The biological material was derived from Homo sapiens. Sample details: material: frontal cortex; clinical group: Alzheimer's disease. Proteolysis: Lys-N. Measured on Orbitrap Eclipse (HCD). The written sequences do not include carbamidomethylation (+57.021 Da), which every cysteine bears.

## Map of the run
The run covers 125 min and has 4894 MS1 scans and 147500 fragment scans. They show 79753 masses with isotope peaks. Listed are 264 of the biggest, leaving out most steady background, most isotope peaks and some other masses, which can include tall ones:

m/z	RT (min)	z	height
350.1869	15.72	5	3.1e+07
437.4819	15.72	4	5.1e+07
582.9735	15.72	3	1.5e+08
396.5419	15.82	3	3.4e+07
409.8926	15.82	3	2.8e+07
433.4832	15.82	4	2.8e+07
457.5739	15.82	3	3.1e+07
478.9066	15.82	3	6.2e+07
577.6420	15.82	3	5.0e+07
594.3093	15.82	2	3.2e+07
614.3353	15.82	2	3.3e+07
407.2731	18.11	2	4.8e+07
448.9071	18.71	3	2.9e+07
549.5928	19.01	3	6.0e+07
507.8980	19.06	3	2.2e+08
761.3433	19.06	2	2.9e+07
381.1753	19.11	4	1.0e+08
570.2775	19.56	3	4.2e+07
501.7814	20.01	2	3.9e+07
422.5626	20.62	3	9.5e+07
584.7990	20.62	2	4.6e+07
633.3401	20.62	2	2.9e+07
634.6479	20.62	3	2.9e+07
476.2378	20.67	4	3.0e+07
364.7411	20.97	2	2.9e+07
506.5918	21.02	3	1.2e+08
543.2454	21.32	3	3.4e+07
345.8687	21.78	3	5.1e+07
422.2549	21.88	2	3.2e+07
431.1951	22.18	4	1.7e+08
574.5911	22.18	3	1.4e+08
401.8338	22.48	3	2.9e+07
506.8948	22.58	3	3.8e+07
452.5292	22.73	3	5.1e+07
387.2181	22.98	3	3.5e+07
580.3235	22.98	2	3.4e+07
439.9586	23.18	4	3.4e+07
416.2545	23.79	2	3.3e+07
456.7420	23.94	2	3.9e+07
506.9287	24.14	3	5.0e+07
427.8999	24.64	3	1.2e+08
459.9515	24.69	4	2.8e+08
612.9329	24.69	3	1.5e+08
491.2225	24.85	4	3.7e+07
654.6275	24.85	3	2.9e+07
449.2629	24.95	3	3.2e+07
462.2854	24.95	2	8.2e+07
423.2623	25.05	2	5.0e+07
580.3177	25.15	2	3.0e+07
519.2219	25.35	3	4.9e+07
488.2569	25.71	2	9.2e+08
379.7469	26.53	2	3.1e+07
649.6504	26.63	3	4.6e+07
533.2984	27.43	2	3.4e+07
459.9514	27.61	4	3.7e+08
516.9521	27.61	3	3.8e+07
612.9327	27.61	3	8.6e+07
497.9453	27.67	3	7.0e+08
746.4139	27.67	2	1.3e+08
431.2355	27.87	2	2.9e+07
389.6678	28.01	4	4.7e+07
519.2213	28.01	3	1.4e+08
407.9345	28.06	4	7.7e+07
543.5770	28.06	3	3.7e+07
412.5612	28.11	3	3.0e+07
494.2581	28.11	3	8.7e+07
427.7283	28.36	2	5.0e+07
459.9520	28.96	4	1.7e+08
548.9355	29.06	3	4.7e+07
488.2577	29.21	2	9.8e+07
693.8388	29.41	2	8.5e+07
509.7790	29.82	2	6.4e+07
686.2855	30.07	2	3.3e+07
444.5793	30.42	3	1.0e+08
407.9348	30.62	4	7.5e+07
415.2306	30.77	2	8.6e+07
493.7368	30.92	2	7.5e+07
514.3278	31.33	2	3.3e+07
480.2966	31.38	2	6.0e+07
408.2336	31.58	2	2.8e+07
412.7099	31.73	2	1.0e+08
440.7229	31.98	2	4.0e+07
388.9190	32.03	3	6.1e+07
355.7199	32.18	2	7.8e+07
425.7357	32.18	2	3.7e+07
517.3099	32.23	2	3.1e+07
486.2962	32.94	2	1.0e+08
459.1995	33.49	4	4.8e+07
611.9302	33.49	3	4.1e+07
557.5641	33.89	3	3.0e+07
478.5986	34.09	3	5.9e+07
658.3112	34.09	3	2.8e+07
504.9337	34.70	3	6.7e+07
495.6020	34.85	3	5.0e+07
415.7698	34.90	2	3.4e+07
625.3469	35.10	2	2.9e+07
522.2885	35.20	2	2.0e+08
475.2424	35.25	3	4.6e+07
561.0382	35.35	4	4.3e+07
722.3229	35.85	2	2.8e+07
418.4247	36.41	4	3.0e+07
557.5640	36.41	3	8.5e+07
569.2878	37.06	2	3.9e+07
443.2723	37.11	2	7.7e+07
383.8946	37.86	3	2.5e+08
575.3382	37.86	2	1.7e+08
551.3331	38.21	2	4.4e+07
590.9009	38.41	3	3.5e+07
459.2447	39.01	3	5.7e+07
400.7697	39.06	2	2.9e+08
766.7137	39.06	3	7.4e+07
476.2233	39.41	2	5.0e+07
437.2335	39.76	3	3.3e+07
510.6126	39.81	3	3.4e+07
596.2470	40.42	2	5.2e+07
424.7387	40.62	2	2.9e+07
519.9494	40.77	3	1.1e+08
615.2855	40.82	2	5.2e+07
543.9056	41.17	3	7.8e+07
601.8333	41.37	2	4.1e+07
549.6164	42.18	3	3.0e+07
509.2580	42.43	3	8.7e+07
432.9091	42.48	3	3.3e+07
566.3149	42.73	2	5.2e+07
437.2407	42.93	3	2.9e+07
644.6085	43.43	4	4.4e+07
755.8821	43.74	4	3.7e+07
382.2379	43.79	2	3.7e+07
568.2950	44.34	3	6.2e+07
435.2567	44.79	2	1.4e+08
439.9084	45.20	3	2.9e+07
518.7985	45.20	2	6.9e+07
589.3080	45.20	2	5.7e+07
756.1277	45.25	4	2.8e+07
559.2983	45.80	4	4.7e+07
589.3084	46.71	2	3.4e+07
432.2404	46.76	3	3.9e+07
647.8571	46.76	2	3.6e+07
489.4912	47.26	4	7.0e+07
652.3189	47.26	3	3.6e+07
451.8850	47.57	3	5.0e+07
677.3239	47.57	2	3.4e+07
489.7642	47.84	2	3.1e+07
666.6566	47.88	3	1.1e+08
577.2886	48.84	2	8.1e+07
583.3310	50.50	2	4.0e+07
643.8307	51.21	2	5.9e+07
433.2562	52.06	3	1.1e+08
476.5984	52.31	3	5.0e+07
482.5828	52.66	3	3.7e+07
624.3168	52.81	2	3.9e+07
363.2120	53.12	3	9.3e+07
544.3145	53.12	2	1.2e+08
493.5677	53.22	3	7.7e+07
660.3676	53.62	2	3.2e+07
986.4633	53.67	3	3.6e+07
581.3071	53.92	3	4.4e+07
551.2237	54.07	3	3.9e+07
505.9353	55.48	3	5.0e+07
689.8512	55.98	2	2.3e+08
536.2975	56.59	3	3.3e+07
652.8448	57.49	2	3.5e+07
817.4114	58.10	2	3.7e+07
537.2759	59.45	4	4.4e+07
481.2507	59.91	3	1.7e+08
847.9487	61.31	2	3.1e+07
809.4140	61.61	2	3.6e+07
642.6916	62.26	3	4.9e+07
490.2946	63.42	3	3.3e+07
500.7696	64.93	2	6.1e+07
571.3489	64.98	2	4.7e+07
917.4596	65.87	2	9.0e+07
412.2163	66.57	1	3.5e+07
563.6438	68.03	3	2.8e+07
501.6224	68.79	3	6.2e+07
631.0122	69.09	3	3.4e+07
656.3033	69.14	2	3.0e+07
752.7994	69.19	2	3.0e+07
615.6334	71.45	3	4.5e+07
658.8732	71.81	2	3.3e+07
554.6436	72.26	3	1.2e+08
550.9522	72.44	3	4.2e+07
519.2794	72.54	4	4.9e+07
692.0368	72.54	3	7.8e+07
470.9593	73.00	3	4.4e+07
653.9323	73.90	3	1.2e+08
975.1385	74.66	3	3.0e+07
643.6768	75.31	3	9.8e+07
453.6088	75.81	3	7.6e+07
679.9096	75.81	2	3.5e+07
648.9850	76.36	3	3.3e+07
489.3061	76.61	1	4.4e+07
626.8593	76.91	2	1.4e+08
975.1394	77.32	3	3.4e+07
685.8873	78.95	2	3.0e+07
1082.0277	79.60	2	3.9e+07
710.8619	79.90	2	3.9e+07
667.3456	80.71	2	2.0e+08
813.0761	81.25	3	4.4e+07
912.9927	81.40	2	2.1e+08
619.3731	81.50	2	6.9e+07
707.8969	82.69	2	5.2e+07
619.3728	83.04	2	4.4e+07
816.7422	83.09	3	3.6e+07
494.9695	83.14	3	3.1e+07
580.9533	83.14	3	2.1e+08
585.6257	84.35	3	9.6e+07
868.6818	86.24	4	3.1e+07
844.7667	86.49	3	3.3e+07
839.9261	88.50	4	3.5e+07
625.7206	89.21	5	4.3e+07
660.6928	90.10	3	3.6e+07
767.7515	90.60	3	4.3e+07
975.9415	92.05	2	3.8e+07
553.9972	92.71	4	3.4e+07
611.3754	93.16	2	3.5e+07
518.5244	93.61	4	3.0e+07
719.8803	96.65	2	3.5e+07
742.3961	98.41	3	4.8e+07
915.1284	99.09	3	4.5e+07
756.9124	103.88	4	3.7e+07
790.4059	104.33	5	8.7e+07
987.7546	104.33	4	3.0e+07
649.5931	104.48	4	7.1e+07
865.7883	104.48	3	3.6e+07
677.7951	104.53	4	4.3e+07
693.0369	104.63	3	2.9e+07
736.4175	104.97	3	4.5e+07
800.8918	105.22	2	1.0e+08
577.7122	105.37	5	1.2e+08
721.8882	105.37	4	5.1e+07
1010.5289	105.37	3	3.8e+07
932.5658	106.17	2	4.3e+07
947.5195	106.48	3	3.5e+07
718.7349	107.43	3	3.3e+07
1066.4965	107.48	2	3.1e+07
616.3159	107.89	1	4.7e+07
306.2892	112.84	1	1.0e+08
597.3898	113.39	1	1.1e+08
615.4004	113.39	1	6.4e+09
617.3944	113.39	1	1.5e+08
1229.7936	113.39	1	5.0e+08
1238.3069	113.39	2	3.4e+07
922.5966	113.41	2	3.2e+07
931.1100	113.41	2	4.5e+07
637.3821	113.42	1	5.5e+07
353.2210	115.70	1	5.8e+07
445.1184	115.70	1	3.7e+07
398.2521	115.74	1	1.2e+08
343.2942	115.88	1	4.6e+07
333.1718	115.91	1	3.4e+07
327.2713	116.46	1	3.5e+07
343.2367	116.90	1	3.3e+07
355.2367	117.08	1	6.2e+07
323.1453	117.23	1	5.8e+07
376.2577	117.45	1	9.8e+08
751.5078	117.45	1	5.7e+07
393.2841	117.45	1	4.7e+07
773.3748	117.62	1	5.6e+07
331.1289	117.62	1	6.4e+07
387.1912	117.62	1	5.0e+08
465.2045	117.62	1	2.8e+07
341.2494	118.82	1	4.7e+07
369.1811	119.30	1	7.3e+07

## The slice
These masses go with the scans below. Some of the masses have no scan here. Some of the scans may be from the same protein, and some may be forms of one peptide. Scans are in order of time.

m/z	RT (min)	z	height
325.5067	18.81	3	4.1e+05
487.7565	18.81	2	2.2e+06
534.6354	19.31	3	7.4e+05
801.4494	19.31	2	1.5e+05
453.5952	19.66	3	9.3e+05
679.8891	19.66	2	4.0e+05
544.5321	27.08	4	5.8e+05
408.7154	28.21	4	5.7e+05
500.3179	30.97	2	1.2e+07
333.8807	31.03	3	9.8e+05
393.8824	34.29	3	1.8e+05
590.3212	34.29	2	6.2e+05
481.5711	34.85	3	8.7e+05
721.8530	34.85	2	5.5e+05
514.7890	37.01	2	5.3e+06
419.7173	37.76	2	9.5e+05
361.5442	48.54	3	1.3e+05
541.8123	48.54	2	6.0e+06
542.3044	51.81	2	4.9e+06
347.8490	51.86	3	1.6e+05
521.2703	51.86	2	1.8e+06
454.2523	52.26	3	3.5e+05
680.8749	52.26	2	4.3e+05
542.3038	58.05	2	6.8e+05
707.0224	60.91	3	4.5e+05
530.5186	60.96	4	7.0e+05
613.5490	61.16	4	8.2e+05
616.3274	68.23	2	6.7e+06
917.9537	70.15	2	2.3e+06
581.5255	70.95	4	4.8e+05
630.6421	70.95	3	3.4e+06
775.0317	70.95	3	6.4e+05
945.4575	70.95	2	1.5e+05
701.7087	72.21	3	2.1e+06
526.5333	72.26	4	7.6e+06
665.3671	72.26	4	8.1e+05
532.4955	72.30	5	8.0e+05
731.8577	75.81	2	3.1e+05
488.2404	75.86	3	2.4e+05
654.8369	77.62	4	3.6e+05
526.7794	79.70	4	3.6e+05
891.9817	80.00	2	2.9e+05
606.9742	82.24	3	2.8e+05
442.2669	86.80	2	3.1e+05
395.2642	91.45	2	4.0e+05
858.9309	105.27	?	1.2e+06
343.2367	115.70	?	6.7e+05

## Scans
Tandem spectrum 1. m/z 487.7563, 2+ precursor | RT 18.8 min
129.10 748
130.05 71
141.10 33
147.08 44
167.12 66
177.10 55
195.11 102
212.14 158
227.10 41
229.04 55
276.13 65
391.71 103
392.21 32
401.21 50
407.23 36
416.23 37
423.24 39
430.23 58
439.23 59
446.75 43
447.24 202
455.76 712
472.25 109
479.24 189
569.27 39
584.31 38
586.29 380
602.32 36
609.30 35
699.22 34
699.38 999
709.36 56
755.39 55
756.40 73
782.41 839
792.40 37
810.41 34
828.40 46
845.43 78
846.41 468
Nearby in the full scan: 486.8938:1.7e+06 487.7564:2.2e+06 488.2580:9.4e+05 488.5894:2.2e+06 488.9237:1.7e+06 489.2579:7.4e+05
Best hit: KM(+15.99)LNAREP [0.99]
Protein: Vesicle-fusing ATPase (NSF, P46459)
Annotated peaks: 212.14 b2-CH4SO, 227.10 y2-H2O, 401.21 y3, 430.23 b7^2, 455.76 p-CH4SO^2, 472.25 y4, 479.24 p-NH3^2, 569.27 y5-NH3, 586.29 y5, 699.38 y6, 782.41 y7-CH4SO, 828.40 y7-H2O, 846.41 y7

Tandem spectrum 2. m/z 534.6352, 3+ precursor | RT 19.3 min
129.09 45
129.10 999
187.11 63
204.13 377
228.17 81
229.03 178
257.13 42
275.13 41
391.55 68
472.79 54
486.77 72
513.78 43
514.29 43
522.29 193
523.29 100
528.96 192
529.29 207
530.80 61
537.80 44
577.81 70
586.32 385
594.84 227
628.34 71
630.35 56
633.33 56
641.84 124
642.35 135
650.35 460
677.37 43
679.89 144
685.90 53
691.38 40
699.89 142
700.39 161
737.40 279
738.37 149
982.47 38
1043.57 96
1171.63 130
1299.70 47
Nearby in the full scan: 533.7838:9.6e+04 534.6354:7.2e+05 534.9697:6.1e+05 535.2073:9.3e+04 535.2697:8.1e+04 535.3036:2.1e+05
Best hit: KDKERTTIAQQVKG [0.99]
Protein: Vesicle-fusing ATPase (NSF, P46459)
Annotated peaks: 187.11 y2-NH3, 204.13 y2, 228.17 int(VK), 257.13 int(QQ), 486.77 b8^2, 513.78 b9-NH3^2, 514.29 b9-NH3^2 isotope, 522.29 b9^2, 528.96 p-NH3^3, 577.81 b10-NH3^2, 586.32 b10^2, 630.35 y6, 641.84 b11-NH3^2, 642.35 b11-NH3^2 isotope, 650.35 b11^2, 679.89 y12^2, 691.38 b12-NH3^2, 699.89 b12^2, 700.39 b12^2 isotope, 737.40 y13^2, 1043.57 b9, 1171.63 b10, 1299.70 b11

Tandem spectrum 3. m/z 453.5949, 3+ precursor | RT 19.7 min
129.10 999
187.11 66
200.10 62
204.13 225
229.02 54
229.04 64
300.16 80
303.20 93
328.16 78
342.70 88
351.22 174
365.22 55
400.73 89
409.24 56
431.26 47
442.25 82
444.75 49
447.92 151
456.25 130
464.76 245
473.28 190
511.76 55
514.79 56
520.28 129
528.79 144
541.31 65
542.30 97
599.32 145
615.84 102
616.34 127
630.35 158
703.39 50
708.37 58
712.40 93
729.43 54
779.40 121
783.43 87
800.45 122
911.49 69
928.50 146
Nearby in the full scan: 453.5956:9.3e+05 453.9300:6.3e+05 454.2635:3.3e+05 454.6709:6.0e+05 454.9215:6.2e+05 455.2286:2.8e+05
Relative to scan 2, this peptide measures about 243.12 Da lighter. Shared peaks include that scan's y2 and y6. Moved by the same mass, divided by the ion's charge: scan 2's b8^2 to 365.22 (b6^2 here), b9 to 800.45 (b7 here), b9^2 to 400.73 (b7^2 here), b10 to 928.50 (b8 here), b10^2 to 464.76 (b8^2 here).
Best hit: KERTTIAQQVKG [0.99]
Protein: Vesicle-fusing ATPase (NSF, P46459)
Annotated peaks: 187.11 y2-NH3, 200.10 int(AQ), 204.13 y2, 300.16 b5-NH3^2, 303.20 y3, 328.16 int(AQQ), 365.22 b6^2, 400.73 b7^2, 431.26 y4, 447.92 p-NH3^3, 456.25 b8-NH3^2, 464.76 b8^2, 473.28 y9^2, 520.28 b9-NH3^2, 528.79 b9^2, 542.30 y5-NH3, 599.32 b5-NH3, 615.84 y11^2, 616.34 b5, 630.35 y6, 712.40 b6-NH3, 729.43 b6, 783.43 b7-NH3, 800.45 b7, 911.49 b8-NH3, 928.50 b8

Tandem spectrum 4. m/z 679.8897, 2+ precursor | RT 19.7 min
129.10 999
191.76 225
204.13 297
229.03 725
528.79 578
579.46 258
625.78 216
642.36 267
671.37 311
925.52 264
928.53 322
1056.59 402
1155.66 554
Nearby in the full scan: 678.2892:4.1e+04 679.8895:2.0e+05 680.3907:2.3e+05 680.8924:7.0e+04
Compared with scan 2, the neutral mass is about 243.12 Da lighter. Recurring here: scan 2's y2. Shifted by that mass, divided by the ion's charge: scan 2's b10 to 928.53 (b8 here), b11 to 1056.59 (b9 here), b11^2 to 528.79 (b9^2 here).
Best hit: KERTTIAQQVKG [0.90]
Protein: Vesicle-fusing ATPase (NSF, P46459)
Annotated peaks: 204.13 y2, 528.79 b9^2, 642.36 b11^2, 671.37 p-NH3^2, 928.53 b8, 1056.59 b9, 1155.66 b10

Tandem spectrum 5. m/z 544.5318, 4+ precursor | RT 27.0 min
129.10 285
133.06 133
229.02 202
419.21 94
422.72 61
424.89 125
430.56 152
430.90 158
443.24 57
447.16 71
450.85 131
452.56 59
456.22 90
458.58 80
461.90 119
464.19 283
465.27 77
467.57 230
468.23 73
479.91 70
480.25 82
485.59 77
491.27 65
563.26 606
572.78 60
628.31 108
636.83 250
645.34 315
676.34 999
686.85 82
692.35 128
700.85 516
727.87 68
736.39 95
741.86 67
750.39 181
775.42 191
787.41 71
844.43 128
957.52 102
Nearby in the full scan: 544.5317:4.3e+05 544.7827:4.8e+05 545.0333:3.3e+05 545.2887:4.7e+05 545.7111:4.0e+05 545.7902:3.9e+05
Best hit: KQTGEKGRICNQVLVCER [0.90]
Protein: Succinate--CoA ligase [ADP-forming] subunit beta, mitochondrial (SUCLA2, Q9P2R7)
Annotated peaks: 424.89 b11^3, 443.24 y7-H2O^2, 447.16 y3-NH3, 464.19 y3, 467.57 b12^3, 563.26 y4, 628.31 b11-NH3^2, 636.83 b11^2, 676.34 y5, 692.35 b12-NH3^2, 700.85 b12^2, 750.39 b13^2, 775.42 y6

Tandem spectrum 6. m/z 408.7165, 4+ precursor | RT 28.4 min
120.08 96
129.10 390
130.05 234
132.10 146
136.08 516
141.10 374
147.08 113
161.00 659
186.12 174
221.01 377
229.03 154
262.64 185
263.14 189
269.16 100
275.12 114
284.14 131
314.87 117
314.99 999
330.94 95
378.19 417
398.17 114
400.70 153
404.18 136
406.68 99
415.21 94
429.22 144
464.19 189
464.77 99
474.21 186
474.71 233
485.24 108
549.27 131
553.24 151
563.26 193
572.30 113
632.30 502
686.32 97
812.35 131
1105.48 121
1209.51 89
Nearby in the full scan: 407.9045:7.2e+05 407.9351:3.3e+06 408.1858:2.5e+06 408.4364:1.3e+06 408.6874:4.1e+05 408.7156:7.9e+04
Against scan 5, this peptide measures about 543.26 Da lighter. The peaks in common include scan 5's y3 and y4. Shifted by that mass, divided by the ion's charge: that scan's b12^2 to 429.22 (b7^2 here).
Best hit: KGRICNQVLVCER [0.90]
Protein: Succinate--CoA ligase [ADP-forming] subunit beta, mitochondrial (SUCLA2, Q9P2R7)
Annotated peaks: 186.12 b2, 429.22 b7^2, 464.19 y3, 563.26 y4

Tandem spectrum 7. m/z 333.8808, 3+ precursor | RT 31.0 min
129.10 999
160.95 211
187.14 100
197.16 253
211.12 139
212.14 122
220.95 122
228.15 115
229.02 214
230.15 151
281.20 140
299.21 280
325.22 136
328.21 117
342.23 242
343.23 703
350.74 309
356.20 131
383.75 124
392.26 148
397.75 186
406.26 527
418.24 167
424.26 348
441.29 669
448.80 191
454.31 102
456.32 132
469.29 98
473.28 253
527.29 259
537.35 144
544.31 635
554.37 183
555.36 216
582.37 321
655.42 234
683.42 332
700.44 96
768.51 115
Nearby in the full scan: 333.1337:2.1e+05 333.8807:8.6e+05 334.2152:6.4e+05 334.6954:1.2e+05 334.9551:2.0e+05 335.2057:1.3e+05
Best hit: KTLLARQIG [0.99]
Protein: Vesicle-fusing ATPase (NSF, P46459)
Annotated peaks: 212.14 b2-H2O, 230.15 b2, 325.22 b3-H2O, 328.21 p-NH3^3, 342.23 b6^2, 343.23 b3, 356.20 int(ARQ), 397.75 b7-NH3^2, 406.26 b7^2, 454.31 int(LLAR), 456.32 b4, 469.29 int(LARQ), 473.28 y4, 527.29 y5-NH3, 544.31 y5

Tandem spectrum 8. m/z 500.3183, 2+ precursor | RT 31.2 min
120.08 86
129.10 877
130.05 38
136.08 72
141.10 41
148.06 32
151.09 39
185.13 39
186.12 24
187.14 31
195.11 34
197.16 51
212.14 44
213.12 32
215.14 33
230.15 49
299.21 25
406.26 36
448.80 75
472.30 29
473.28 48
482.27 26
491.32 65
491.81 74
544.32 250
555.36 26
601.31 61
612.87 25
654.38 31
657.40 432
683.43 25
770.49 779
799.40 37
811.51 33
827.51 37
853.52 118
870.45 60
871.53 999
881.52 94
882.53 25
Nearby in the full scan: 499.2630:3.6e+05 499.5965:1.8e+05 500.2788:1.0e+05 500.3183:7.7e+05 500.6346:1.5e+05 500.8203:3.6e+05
The same neutral mass as scan 7, at another charge and at about the same time. Recurring here: scan 7's b2, b7^2, y4 and y5.
Best hit: KTLLARQIG [0.99]
Protein: Vesicle-fusing ATPase (NSF, P46459)
Annotated peaks: 185.13 int(LA), 187.14 int(TL-CO), 212.14 b2-H2O, 213.12 b2-NH3, 215.14 int(TL), 230.15 b2, 406.26 b7^2, 473.28 y4, 544.32 y5, 657.40 y6, 770.49 y7, 811.51 b7, 853.52 y8-H2O, 871.53 y8

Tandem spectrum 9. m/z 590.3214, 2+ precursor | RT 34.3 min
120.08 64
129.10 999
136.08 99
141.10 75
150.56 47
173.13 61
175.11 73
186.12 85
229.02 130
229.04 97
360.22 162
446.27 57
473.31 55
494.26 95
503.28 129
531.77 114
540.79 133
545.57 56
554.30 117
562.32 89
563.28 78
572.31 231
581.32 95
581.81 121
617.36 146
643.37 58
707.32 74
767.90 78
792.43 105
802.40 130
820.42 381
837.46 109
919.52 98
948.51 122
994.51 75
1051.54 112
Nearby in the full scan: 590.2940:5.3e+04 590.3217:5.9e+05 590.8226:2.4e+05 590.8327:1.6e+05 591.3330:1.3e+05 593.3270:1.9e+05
Best hit: KGTFESGLKGGV [0.99]
Protein: Succinate--CoA ligase [ADP-forming] subunit beta, mitochondrial (SUCLA2, Q9P2R7)
Annotated peaks: 120.08 imm. F, 175.11 y2, 186.12 b2, 360.22 y4, 473.31 y5, 494.26 b10-H2O^2, 503.28 b10^2, 531.77 b11^2, 563.28 b5, 581.32 p-H2O^2, 581.81 p-NH3^2, 617.36 y7, 792.43 a8, 802.40 b8-H2O, 820.42 b8, 948.51 b9, 994.51 y10, 1051.54 y11

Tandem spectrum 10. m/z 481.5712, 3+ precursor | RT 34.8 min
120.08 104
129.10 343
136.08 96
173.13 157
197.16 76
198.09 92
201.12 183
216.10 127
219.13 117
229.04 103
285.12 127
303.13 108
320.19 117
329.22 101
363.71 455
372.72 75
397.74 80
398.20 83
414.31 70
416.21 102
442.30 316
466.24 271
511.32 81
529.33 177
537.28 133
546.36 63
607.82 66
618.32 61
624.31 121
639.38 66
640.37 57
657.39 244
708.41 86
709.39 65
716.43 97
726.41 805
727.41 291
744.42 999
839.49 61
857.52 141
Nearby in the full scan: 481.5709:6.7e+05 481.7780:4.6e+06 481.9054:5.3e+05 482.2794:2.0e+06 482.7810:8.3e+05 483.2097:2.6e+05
Best hit: KINFDSNSAYRQ [0.90]
Protein: Succinate--CoA ligase [ADP-forming] subunit beta, mitochondrial (SUCLA2, Q9P2R7)
Annotated peaks: 120.08 imm. F, 136.08 imm. Y, 466.24 y3, 537.28 y4, 618.32 b5, 624.31 y5
Looks chimeric with: KTVISQSLS/2 at m/z 481.78, with 219.13 y2, 329.22 b3, 442.30 b4, 529.33 b5, 657.39 b6, 744.42 b7

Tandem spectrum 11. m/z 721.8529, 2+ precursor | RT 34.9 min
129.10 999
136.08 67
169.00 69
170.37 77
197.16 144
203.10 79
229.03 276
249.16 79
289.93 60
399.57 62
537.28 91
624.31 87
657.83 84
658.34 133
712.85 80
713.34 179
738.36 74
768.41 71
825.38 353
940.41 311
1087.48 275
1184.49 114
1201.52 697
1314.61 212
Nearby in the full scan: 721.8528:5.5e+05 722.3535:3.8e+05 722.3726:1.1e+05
Best hit: KINFDSNSAYRQ [0.99]
Protein: Succinate--CoA ligase [ADP-forming] subunit beta, mitochondrial (SUCLA2, Q9P2R7)
Annotated peaks: 136.08 imm. Y, 537.28 y4, 624.31 y5, 712.85 p-H2O^2, 713.34 p-NH3^2, 738.36 y6, 825.38 y7, 940.41 y8, 1087.48 y9, 1184.49 y10-NH3, 1201.52 y10, 1314.61 y11

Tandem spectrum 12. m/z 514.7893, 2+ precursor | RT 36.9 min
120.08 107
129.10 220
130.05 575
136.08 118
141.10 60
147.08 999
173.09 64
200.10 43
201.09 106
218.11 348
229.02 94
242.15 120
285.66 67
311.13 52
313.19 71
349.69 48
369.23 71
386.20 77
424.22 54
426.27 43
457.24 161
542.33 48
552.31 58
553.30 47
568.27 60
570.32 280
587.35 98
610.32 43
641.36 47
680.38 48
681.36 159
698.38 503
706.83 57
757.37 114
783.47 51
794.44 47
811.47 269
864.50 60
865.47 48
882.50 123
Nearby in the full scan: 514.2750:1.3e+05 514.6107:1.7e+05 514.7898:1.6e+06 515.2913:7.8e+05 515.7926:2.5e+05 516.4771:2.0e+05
Best hit: KEQALQLAQ [0.99]
Protein: Succinate--CoA ligase [ADP-forming] subunit beta, mitochondrial (SUCLA2, Q9P2R7)
Annotated peaks: 130.05 y1-NH3, 147.08 y1, 200.10 y2-H2O, 201.09 y2-NH3, 218.11 y2, 242.15 int(LQ), 285.66 b5^2, 313.19 y3-H2O, 349.69 b6^2, 386.20 b3, 426.27 int(ALQL), 457.24 b4, 542.33 a5, 552.31 b5-H2O, 553.30 b5-NH3, 570.32 b5, 680.38 b6-H2O, 681.36 b6-NH3, 698.38 b6, 783.47 a7, 794.44 b7-NH3, 811.47 b7, 864.50 b8-H2O, 865.47 b8-NH3, 882.50 b8

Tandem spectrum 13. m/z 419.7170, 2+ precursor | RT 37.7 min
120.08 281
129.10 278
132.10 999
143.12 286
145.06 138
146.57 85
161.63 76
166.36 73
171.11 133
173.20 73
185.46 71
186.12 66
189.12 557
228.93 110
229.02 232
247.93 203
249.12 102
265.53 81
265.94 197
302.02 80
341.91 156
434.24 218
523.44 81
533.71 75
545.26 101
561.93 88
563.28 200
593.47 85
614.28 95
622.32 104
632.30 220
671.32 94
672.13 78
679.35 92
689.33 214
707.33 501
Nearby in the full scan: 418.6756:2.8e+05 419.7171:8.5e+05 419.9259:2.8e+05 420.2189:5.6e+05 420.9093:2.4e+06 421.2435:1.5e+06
Relative to scan 9, the neutral mass is about 341.21 Da lighter. The peaks in common include scan 9's b2 and b5. Moved by the same mass: scan 9's y5 to 132.10 (y1 here).
Best hit: KGTFESGL [0.99]
Protein: Succinate--CoA ligase [ADP-forming] subunit beta, mitochondrial (SUCLA2, Q9P2R7)
Annotated peaks: 120.08 imm. F, 132.10 y1, 145.06 int(SG), 171.11 y2-H2O, 186.12 b2, 189.12 y2, 434.24 b4, 545.26 b5-H2O, 563.28 b5, 632.30 b6-H2O, 689.33 b7-H2O, 707.33 b7

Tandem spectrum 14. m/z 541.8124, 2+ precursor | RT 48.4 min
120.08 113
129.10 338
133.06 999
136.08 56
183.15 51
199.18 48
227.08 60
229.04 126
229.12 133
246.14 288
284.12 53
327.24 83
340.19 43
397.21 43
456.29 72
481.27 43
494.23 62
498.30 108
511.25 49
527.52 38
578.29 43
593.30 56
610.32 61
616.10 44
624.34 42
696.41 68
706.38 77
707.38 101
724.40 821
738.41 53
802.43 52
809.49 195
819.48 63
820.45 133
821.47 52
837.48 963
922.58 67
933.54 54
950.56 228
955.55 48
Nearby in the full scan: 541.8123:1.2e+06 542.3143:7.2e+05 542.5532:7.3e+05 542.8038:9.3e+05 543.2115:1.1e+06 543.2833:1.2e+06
Best hit: KVVNGPEILN [0.99]
Protein: Vesicle-fusing ATPase (NSF, P46459)
Annotated peaks: 133.06 y1, 229.12 y2-NH3, 246.14 y2, 284.12 int(GPE), 327.24 b3, 397.21 int(GPEI), 481.27 b5-NH3, 498.30 b5, 624.34 y6-H2O, 724.40 b7, 809.49 a8, 820.45 b8-NH3, 837.48 b8, 933.54 b9-NH3, 950.56 b9

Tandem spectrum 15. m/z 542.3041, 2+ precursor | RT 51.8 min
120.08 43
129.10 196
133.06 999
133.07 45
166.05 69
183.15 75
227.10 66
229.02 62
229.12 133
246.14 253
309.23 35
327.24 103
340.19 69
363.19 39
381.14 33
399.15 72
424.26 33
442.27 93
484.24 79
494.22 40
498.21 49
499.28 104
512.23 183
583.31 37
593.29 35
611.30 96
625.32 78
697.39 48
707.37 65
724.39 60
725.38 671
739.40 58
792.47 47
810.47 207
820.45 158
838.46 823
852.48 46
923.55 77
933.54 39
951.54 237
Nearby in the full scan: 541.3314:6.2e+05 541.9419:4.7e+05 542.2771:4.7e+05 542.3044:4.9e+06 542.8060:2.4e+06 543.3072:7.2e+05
Relative to scan 14, this peptide measures about 0.98 Da heavier. Shared peaks include scan 14's b3, y1 and y2. Shifted by that mass: scan 14's b5 to 499.28, b7 to 725.38, b8 to 838.46, b9 to 951.54.
Best hit: KVVN(+0.98)GPEILN [0.99]
Protein: Vesicle-fusing ATPase (NSF, P46459)
Annotated peaks: 133.06 y1, 227.10 int(PE), 229.12 y2-NH3, 246.14 y2, 309.23 b3-H2O, 327.24 b3, 340.19 int(PEI), 363.19 b7^2, 399.15 int(N(+0.98)GPE), 424.26 b4-H2O, 442.27 b4, 499.28 b5, 625.32 y6-NH3, 697.39 a7, 707.37 b7-H2O, 725.38 b7, 810.47 a8, 820.45 b8-H2O, 838.46 b8, 923.55 a9, 933.54 b9-H2O, 951.54 b9

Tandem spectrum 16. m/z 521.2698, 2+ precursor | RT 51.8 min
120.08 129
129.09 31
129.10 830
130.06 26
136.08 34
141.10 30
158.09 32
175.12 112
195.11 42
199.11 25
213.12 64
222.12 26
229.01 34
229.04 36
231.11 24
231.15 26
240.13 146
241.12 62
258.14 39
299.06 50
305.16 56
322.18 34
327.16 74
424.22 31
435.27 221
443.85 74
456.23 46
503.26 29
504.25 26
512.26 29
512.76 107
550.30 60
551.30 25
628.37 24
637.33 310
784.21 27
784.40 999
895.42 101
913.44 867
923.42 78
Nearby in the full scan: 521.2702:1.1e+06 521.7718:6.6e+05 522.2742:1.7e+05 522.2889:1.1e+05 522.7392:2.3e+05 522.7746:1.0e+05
Best hit: KEFSDIFR [0.99]
Protein: Vesicle-fusing ATPase (NSF, P46459)
Annotated peaks: 120.08 imm. F, 158.09 y1-NH3, 175.12 y1, 240.13 b2-H2O, 241.12 b2-NH3, 258.14 b2, 305.16 y2-NH3, 322.18 y2, 435.27 y3, 512.26 p-H2O^2, 512.76 p-NH3^2, 550.30 y4, 637.33 y5, 784.40 y6, 895.42 y7-H2O, 913.44 y7

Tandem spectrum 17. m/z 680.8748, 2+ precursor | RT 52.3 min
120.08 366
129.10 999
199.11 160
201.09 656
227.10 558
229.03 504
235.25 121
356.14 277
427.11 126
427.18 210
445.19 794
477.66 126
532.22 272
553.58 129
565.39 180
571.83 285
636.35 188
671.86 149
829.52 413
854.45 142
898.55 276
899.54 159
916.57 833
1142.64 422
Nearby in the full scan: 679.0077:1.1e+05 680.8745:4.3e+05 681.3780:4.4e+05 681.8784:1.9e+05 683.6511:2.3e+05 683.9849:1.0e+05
Best hit: KGGVKIVFSPEEA [0.90]
Protein: Succinate--CoA ligase [ADP-forming] subunit beta, mitochondrial (SUCLA2, Q9P2R7)
Annotated peaks: 120.08 imm. F, 199.11 int(PE-CO), 201.09 y2-H2O, 227.10 int(PE), 356.14 int(PEE), 427.18 y4-H2O, 445.19 y4, 532.22 y5, 565.39 b6-H2O, 571.83 b11^2, 636.35 b12^2, 671.86 p-H2O^2, 829.52 b8, 898.55 b9-H2O, 899.54 b9-NH3, 916.57 b9, 1142.64 b11

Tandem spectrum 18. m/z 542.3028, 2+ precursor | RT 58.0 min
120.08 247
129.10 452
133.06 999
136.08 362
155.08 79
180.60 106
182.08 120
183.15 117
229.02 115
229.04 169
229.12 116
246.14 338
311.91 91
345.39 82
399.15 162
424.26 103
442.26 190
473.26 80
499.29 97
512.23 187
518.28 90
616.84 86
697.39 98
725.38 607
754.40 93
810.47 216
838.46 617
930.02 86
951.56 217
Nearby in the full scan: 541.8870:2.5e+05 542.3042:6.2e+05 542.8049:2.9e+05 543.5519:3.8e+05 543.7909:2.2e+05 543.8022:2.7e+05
Same precursor as scan 15, but 6 min later. The peaks in common include scan 15's b4, b5, b7, b8, b9, y1 and y2.
Best hit: KVVN(+0.98)GPEILN [0.95]
Protein: Vesicle-fusing ATPase (NSF, P46459)
Annotated peaks: 133.06 y1, 155.08 int(GP), 229.12 y2-NH3, 246.14 y2, 399.15 int(N(+0.98)GPE), 442.26 b4, 499.29 b5, 725.38 b7, 810.47 a8, 838.46 b8, 951.56 b9

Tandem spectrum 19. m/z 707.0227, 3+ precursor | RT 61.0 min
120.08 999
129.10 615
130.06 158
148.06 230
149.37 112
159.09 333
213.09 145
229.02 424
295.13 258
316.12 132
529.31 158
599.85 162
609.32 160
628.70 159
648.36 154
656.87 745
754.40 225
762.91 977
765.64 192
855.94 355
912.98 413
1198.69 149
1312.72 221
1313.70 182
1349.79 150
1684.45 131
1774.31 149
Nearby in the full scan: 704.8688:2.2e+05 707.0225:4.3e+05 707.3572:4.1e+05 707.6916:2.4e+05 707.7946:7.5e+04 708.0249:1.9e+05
Best hit: KTKENRQSIINPDWNFE [0.90]
Protein: Vesicle-fusing ATPase (NSF, P46459)
Annotated peaks: 120.08 imm. F, 148.06 y1, 159.09 imm. W, 213.09 int(PD), 295.13 y2, 599.85 b10^2, 648.36 b11-NH3^2, 656.87 b11^2, 754.40 b13-NH3^2, 762.91 b13^2, 855.94 b14^2, 1198.69 b10, 1312.72 b11

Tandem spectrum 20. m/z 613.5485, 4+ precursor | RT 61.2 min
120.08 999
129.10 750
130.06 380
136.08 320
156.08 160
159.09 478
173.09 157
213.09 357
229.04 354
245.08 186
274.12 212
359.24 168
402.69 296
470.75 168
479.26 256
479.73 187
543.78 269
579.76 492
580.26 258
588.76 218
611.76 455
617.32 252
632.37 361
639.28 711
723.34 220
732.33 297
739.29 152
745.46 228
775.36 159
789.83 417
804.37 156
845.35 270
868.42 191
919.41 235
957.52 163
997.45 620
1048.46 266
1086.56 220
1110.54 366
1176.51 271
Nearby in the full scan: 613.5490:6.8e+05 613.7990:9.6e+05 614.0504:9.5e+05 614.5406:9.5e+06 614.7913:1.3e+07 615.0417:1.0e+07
Best hit: KKIFDLQDWTQEDERDKDAA [0.99]
Protein: Succinate--CoA ligase [ADP-forming] subunit beta, mitochondrial (SUCLA2, Q9P2R7)
Annotated peaks: 120.08 imm. F, 129.10 b2^2, 159.09 imm. W, 245.08 int(ED), 402.69 y7^2, 579.76 y10-H2O^2, 588.76 y10^2, 632.37 b5, 639.28 y11^2, 732.33 y12^2, 745.46 b6, 789.83 y13^2, 845.35 y14-NH3^2, 919.41 y8, 1048.46 y9, 1176.51 y10

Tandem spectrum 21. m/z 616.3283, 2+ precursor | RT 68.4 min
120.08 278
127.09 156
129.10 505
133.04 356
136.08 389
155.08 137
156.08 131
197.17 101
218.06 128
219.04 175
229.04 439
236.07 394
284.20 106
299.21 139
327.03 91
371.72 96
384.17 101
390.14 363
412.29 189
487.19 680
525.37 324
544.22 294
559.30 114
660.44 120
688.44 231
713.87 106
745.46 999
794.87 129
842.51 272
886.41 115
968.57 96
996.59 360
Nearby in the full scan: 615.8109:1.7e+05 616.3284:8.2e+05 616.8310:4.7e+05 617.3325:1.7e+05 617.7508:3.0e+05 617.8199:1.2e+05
Best hit: KGILLYGPPGCG [0.99]
Protein: Vesicle-fusing ATPase (NSF, P46459)
Annotated peaks: 127.09 int(GP-CO), 133.04 imm. C(cam), 136.08 imm. Y, 155.08 int(GP), 218.06 y2-H2O, 236.07 y2, 284.20 int(GIL), 299.21 b3, 390.14 y4, 412.29 b4, 487.19 y5, 525.37 b5, 544.22 y6, 688.44 b6, 745.46 b7, 842.51 b8, 996.59 b10

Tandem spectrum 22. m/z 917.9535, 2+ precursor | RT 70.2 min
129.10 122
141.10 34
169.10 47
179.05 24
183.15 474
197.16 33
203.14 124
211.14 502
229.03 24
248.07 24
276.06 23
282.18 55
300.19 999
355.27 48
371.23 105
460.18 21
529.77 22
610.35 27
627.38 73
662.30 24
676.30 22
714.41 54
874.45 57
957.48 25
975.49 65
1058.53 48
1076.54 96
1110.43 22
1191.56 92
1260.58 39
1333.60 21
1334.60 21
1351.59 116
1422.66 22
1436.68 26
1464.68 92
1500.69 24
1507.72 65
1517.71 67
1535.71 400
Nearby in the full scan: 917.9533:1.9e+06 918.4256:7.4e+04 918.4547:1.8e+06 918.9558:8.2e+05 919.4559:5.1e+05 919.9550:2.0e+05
Best hit: KILACDDLDEAARM(+15.99)VV [0.45]
Protein: Succinate--CoA ligase [ADP-forming] subunit beta, mitochondrial (SUCLA2, Q9P2R7), if the peptide is right
Annotated peaks: 300.19 y3-CH4SO, 355.27 b3

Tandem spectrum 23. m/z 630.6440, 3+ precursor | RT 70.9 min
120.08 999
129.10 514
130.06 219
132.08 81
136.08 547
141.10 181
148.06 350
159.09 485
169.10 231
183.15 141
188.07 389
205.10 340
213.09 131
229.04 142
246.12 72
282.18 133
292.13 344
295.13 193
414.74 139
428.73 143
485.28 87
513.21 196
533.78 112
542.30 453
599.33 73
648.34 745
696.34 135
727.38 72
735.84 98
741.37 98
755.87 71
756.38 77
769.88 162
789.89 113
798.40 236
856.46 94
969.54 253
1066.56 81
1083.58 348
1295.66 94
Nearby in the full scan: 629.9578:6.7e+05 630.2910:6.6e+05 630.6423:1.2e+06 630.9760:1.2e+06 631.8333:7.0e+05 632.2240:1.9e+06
Relative to scan 19, this peptide measures about 229.14 Da lighter. The peaks in common include scan 19's y1 and y2. Shifted by that mass, divided by the ion's charge: scan 19's b10 to 969.54 (b8 here), b10^2 to 485.28 (b8^2 here), b11 to 1083.58 (b9 here), b11^2 to 542.30 (b9^2 here), b13^2 to 648.34 (b11^2 here).
Best hit: KENRQSIINPDWNFE [0.99]
Protein: Vesicle-fusing ATPase (NSF, P46459)
Annotated peaks: 120.08 imm. F, 148.06 y1, 159.09 imm. W, 213.09 int(PD), 295.13 y2, 428.73 b7^2, 485.28 b8^2, 513.21 int(NPDW), 533.78 b9-NH3^2, 542.30 b9^2, 648.34 b11^2, 741.37 b12^2, 789.89 b13-NH3^2, 798.40 b13^2, 856.46 b7, 969.54 b8, 1066.56 b9-NH3, 1083.58 b9, 1295.66 b11

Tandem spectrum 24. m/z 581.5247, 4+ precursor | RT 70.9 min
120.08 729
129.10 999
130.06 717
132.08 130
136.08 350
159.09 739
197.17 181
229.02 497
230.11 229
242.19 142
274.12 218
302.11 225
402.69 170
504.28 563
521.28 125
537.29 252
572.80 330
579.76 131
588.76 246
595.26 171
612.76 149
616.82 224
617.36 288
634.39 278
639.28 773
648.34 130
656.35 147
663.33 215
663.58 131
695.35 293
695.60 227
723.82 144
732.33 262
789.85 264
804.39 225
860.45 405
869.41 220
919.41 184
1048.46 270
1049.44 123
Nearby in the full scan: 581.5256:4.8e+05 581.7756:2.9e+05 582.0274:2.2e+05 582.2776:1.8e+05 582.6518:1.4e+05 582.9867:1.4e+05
Compared with scan 20, the neutral mass is about 128.10 Da lighter. Recurring here: that scan's y7^2, y8, y9, y10^2, y11^2 and y12^2. Shifted by that mass: scan 20's b5 to 504.28 (b4 here), b6 to 617.36 (b5 here).
Best hit: KIFDLQDWTQEDERDKDAA [0.99]
Protein: Succinate--CoA ligase [ADP-forming] subunit beta, mitochondrial (SUCLA2, Q9P2R7)
Annotated peaks: 120.08 imm. F, 159.09 imm. W, 230.11 int(TQ), 242.19 b2, 274.12 int(DW-CO), 302.11 int(DW), 402.69 y7^2, 504.28 b4, 579.76 y10-H2O^2, 588.76 y10^2, 617.36 b5, 639.28 y11^2, 723.82 y12-NH3^2, 732.33 y12^2, 804.39 y7, 860.45 b7, 919.41 y8, 1048.46 y9

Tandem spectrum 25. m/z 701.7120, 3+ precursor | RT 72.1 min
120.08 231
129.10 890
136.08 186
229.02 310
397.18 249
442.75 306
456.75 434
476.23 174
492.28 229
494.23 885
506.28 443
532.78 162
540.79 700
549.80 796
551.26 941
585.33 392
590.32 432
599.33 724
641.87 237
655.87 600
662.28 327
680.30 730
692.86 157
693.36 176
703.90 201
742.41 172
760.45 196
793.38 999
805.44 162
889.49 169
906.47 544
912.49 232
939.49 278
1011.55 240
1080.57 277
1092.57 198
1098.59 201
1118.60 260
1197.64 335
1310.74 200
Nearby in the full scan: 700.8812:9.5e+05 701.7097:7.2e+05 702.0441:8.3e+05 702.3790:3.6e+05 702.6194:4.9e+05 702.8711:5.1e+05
Best hit: KNSDRTPLVSVLLEGPPHSG [0.90]
Protein: Vesicle-fusing ATPase (NSF, P46459)
Annotated peaks: 397.18 y4, 456.75 b8^2, 476.23 y5-H2O, 494.23 y5, 506.28 b9^2, 540.79 b10-H2O^2, 549.80 b10^2, 551.26 y6, 590.32 b11-H2O^2, 599.33 b11^2, 655.87 b12^2, 662.28 y7-H2O, 680.30 y7, 703.90 b13-NH3^2, 793.38 y8, 805.44 b15^2, 906.47 y9, 912.49 b8, 1011.55 b9, 1080.57 b10-H2O, 1092.57 y11, 1098.59 b10, 1197.64 b11, 1310.74 b12

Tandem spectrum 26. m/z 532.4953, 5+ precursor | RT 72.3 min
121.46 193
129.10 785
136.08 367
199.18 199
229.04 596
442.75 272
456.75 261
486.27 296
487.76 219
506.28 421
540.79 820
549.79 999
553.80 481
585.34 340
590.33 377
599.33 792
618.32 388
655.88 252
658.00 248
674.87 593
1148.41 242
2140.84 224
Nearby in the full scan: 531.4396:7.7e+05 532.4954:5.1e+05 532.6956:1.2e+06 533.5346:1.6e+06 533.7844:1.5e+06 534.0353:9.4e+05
Relative to scan 25, the neutral mass is about 555.33 Da heavier. Recurring here: scan 25's b8^2, b9^2, b10^2, b11^2 and b12^2.
Best hit: KNSDRTPLVSVLLEGPPHSGKTALAA [0.90]
Protein: Vesicle-fusing ATPase (NSF, P46459)
Annotated peaks: 456.75 b8^2, 506.28 b9^2, 540.79 b10-H2O^2, 549.79 b10^2, 553.80 y12^2, 590.33 b11-H2O^2, 599.33 b11^2, 618.32 y13^2, 655.88 b12^2, 674.87 y14^2

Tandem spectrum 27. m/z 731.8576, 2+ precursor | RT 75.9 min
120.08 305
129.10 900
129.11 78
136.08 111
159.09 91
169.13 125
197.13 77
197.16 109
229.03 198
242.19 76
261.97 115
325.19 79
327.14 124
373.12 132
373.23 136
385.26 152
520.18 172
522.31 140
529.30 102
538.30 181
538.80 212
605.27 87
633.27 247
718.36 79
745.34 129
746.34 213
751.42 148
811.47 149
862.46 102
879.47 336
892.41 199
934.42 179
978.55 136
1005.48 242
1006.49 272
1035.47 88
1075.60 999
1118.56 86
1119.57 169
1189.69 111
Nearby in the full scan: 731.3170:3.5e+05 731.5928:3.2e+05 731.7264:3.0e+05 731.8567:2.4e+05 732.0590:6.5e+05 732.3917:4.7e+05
Best hit: KIWTPDTFFHNG [0.90]
Protein: Gamma-aminobutyric acid receptor subunit alpha-1 (GABRA1, P14867) (or a close relative)
Annotated peaks: 120.08 imm. F, 159.09 imm. W, 242.19 b2, 327.14 y3, 529.30 b4, 934.42 y8, 1035.47 y9, 1118.56 b9-H2O, 1119.57 b9-NH3
Looks chimeric with: KMIPCDFLIPVQTQHPIR/3 at m/z 731.73, with 373.23 b3, 385.26 y3, 522.31 y4, 745.34 b6, 751.42 y6, 892.41 b7, 978.55 y8, 1005.48 b8, 1075.60 y9

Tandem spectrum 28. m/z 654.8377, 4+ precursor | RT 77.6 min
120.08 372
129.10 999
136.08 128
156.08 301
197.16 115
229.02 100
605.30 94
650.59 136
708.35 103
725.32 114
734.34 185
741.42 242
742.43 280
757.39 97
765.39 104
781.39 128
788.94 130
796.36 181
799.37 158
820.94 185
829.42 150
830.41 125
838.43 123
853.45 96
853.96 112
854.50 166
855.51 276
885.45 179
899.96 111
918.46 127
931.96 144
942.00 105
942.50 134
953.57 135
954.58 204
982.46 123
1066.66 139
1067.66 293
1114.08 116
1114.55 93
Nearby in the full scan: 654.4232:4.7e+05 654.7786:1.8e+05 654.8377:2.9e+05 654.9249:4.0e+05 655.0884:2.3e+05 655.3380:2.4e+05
Best hit: KNFSGAELEGLVRAAQSTAM(+15.99)NRHI [0.90]
Protein: Vesicle-fusing ATPase (NSF, P46459)
Annotated peaks: 120.08 imm. F, 605.30 b6, 650.59 p-NH3^4, 734.34 b7, 757.39 y6, 788.94 y15-CH4SO^2, 820.94 y15^2, 829.42 b8-H2O, 830.41 b8-NH3, 885.45 y16^2, 942.00 y17^2, 942.50 y17^2 isotope, 1114.08 y21^2

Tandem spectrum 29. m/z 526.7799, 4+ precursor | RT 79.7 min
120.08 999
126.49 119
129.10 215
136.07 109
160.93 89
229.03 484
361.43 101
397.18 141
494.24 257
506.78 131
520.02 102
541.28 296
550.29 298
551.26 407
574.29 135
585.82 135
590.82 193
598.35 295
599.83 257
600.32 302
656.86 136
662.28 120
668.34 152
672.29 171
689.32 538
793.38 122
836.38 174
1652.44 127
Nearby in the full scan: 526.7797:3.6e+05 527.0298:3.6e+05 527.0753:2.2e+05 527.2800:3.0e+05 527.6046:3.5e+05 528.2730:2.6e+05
Against scan 25, this peptide measures about 0.98 Da heavier. The peaks in common include that scan's y4, y5, y6 and y8. Shifted by that mass, divided by the ion's charge: scan 25's b9^2 to 506.78, b10^2 to 550.29, b11^2 to 599.83.
Best hit: KN(+0.98)SDRTPLVSVLLEGPPHSG [0.80]
Protein: Vesicle-fusing ATPase (NSF, P46459), if the peptide is right
Annotated peaks: 397.18 y4, 494.24 y5, 506.78 b9^2, 541.28 b10-H2O^2, 550.29 b10^2, 551.26 y6, 590.82 b11-H2O^2, 599.83 b11^2, 600.32 b11^2 isotope, 662.28 y7-H2O, 793.38 y8

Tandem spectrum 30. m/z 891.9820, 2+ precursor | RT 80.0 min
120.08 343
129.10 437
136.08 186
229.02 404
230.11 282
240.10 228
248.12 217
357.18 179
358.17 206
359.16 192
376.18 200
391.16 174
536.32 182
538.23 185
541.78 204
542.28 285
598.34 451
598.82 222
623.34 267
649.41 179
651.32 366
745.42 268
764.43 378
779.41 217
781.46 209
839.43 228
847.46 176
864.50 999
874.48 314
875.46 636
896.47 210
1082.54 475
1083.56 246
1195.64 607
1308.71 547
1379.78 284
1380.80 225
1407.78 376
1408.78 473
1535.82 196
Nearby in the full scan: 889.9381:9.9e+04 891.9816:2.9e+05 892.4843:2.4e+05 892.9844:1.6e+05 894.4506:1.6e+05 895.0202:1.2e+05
Best hit: PVTRVLDDGELLVQQT [0.90]
Protein: Vesicle-fusing ATPase (NSF, P46459)
Annotated peaks: 230.11 y2-H2O, 248.12 y2, 358.17 y3-H2O, 359.16 y3-NH3, 376.18 y3, 536.32 b5-NH3, 541.78 b10^2, 649.41 b6-NH3, 764.43 b7-NH3, 781.46 b7, 896.47 b8, 1082.54 b10, 1195.64 b11, 1308.71 b12, 1379.78 a13, 1407.78 b13, 1408.78 b13 isotope, 1535.82 b14

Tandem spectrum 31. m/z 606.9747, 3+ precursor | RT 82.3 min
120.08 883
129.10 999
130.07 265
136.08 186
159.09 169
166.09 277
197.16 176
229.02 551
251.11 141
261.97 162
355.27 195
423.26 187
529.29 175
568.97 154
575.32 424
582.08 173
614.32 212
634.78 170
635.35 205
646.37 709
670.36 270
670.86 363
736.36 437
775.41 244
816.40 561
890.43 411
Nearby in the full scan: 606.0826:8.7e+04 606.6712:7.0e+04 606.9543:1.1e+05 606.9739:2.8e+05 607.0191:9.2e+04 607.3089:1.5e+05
Best hit: KILACDDLDEAARMVV [0.90]
Protein: Succinate--CoA ligase [ADP-forming] subunit beta, mitochondrial (SUCLA2, Q9P2R7)
Annotated peaks: 355.27 b3, 575.32 y5, 646.37 y6, 736.36 b13^2, 775.41 y7, 816.40 b7, 890.43 y8

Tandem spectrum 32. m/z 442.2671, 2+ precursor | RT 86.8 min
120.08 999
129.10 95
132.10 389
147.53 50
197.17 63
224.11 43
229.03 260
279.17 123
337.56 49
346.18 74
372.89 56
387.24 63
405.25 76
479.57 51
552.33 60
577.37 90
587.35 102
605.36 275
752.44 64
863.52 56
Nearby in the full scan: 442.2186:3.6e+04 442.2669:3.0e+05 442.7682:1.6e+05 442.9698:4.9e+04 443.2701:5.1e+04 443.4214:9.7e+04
Best hit: KLYSLFL [0.95]
Protein: Succinate--CoA ligase [ADP-forming] subunit beta, mitochondrial (SUCLA2, Q9P2R7) (or a close relative)
Annotated peaks: 120.08 imm. F, 132.10 y1, 279.17 y2, 387.24 b3-H2O, 405.25 b3, 577.37 a5, 587.35 b5-H2O, 605.36 b5, 752.44 b6

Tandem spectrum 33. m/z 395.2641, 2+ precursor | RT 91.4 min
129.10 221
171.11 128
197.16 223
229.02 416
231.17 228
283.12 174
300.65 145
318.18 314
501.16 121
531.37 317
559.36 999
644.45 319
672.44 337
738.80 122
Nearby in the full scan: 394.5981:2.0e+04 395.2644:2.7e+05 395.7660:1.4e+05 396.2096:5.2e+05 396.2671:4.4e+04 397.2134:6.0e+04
Best hit: KLFGLLV [0.80]; alternatively KFLAVIV [0.05]
Different peptides fit this precursor.
Protein: Vesicle-fusing ATPase (NSF, P46459), if the peptide is right
Annotated peaks, assuming the first: 231.17 y2, 318.18 int(LFG), 559.36 b5, 644.45 a6, 672.44 b6

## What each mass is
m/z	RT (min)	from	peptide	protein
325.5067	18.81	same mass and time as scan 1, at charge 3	KM(+15.99)LNAREP	NSF
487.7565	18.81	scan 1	KM(+15.99)LNAREP	NSF
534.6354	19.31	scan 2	KDKERTTIAQQVKG	NSF
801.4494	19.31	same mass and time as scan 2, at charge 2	KDKERTTIAQQVKG	NSF
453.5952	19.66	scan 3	KERTTIAQQVKG	NSF
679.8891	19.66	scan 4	KERTTIAQQVKG	NSF
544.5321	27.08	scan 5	KQTGEKGRICNQVLVCER	SUCLA2
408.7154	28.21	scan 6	KGRICNQVLVCER	SUCLA2
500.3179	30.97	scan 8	KTLLARQIG	NSF
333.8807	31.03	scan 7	KTLLARQIG	NSF
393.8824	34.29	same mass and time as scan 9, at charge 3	KGTFESGLKGGV	SUCLA2
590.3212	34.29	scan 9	KGTFESGLKGGV	SUCLA2
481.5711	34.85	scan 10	KINFDSNSAYRQ	SUCLA2
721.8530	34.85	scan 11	KINFDSNSAYRQ	SUCLA2
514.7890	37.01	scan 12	KEQALQLAQ	SUCLA2
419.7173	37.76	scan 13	KGTFESGL	SUCLA2
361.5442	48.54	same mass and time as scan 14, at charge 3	KVVNGPEILN	NSF
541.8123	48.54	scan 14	KVVNGPEILN	NSF
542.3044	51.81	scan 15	KVVN(+0.98)GPEILN	NSF
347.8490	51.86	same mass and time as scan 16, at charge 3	KEFSDIFR	NSF
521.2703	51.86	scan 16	KEFSDIFR	NSF
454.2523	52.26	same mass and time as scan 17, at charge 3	KGGVKIVFSPEEA	SUCLA2
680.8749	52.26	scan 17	KGGVKIVFSPEEA	SUCLA2
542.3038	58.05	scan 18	KVVN(+0.98)GPEILN	NSF
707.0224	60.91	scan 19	KTKENRQSIINPDWNFE	NSF
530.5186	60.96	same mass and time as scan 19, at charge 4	KTKENRQSIINPDWNFE	NSF
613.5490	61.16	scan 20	KKIFDLQDWTQEDERDKDAA	SUCLA2
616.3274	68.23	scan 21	KGILLYGPPGCG	NSF
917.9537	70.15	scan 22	KILACDDLDEAARM(+15.99)VV (only a guess)	SUCLA2, if the peptide is right
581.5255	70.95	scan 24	KIFDLQDWTQEDERDKDAA	SUCLA2
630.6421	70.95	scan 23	KENRQSIINPDWNFE	NSF
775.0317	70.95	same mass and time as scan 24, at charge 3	KIFDLQDWTQEDERDKDAA	SUCLA2
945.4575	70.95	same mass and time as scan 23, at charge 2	KENRQSIINPDWNFE	NSF
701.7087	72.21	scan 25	KNSDRTPLVSVLLEGPPHSG	NSF
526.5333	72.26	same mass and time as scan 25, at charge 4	KNSDRTPLVSVLLEGPPHSG	NSF
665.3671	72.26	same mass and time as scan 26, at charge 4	KNSDRTPLVSVLLEGPPHSGKTALAA	NSF
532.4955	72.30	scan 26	KNSDRTPLVSVLLEGPPHSGKTALAA	NSF
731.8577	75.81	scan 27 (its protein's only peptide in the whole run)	KIWTPDTFFHNG	GABRA1 (or a close relative) (rests on one peptide)
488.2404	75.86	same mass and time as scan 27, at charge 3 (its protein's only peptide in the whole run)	KIWTPDTFFHNG	GABRA1 (or a close relative) (rests on one peptide)
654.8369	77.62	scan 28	KNFSGAELEGLVRAAQSTAM(+15.99)NRHI	NSF
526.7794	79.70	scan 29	KN(+0.98)SDRTPLVSVLLEGPPHSG (uncertain)	NSF, if the peptide is right
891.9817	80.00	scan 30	PVTRVLDDGELLVQQT	NSF
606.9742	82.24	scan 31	KILACDDLDEAARMVV	SUCLA2
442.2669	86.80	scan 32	KLYSLFL	SUCLA2 (or a close relative)
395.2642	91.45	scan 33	KLFGLLV (uncertain)	NSF, if the peptide is right
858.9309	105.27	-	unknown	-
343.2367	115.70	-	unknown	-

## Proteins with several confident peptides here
- Scans 1, 2, 3, 4, 7, 8, 14, 15, 16, 18, 19, 21, 23, 25, 26, 28 and 30: 13 peptides of Vesicle-fusing ATPase (NSF, P46459). These scans cover residues 200-216, 225-232, 254-292, 434-457, 513-554 and 687-700 of its 744 residues. Scans 29 and 33 may belong here too.
- Scans 5, 6, 9, 10, 11, 12, 13, 17, 20, 24, 31 and 32: 11 peptides of Succinate--CoA ligase [ADP-forming] subunit beta, mitochondrial (SUCLA2, Q9P2R7). These scans cover residues 108-128, 143-160, 216-224, 242-248, 274-305 and 426-441 of its 463 residues. 1 of the peptides could also come from a close relative. Scan 22 may belong here too.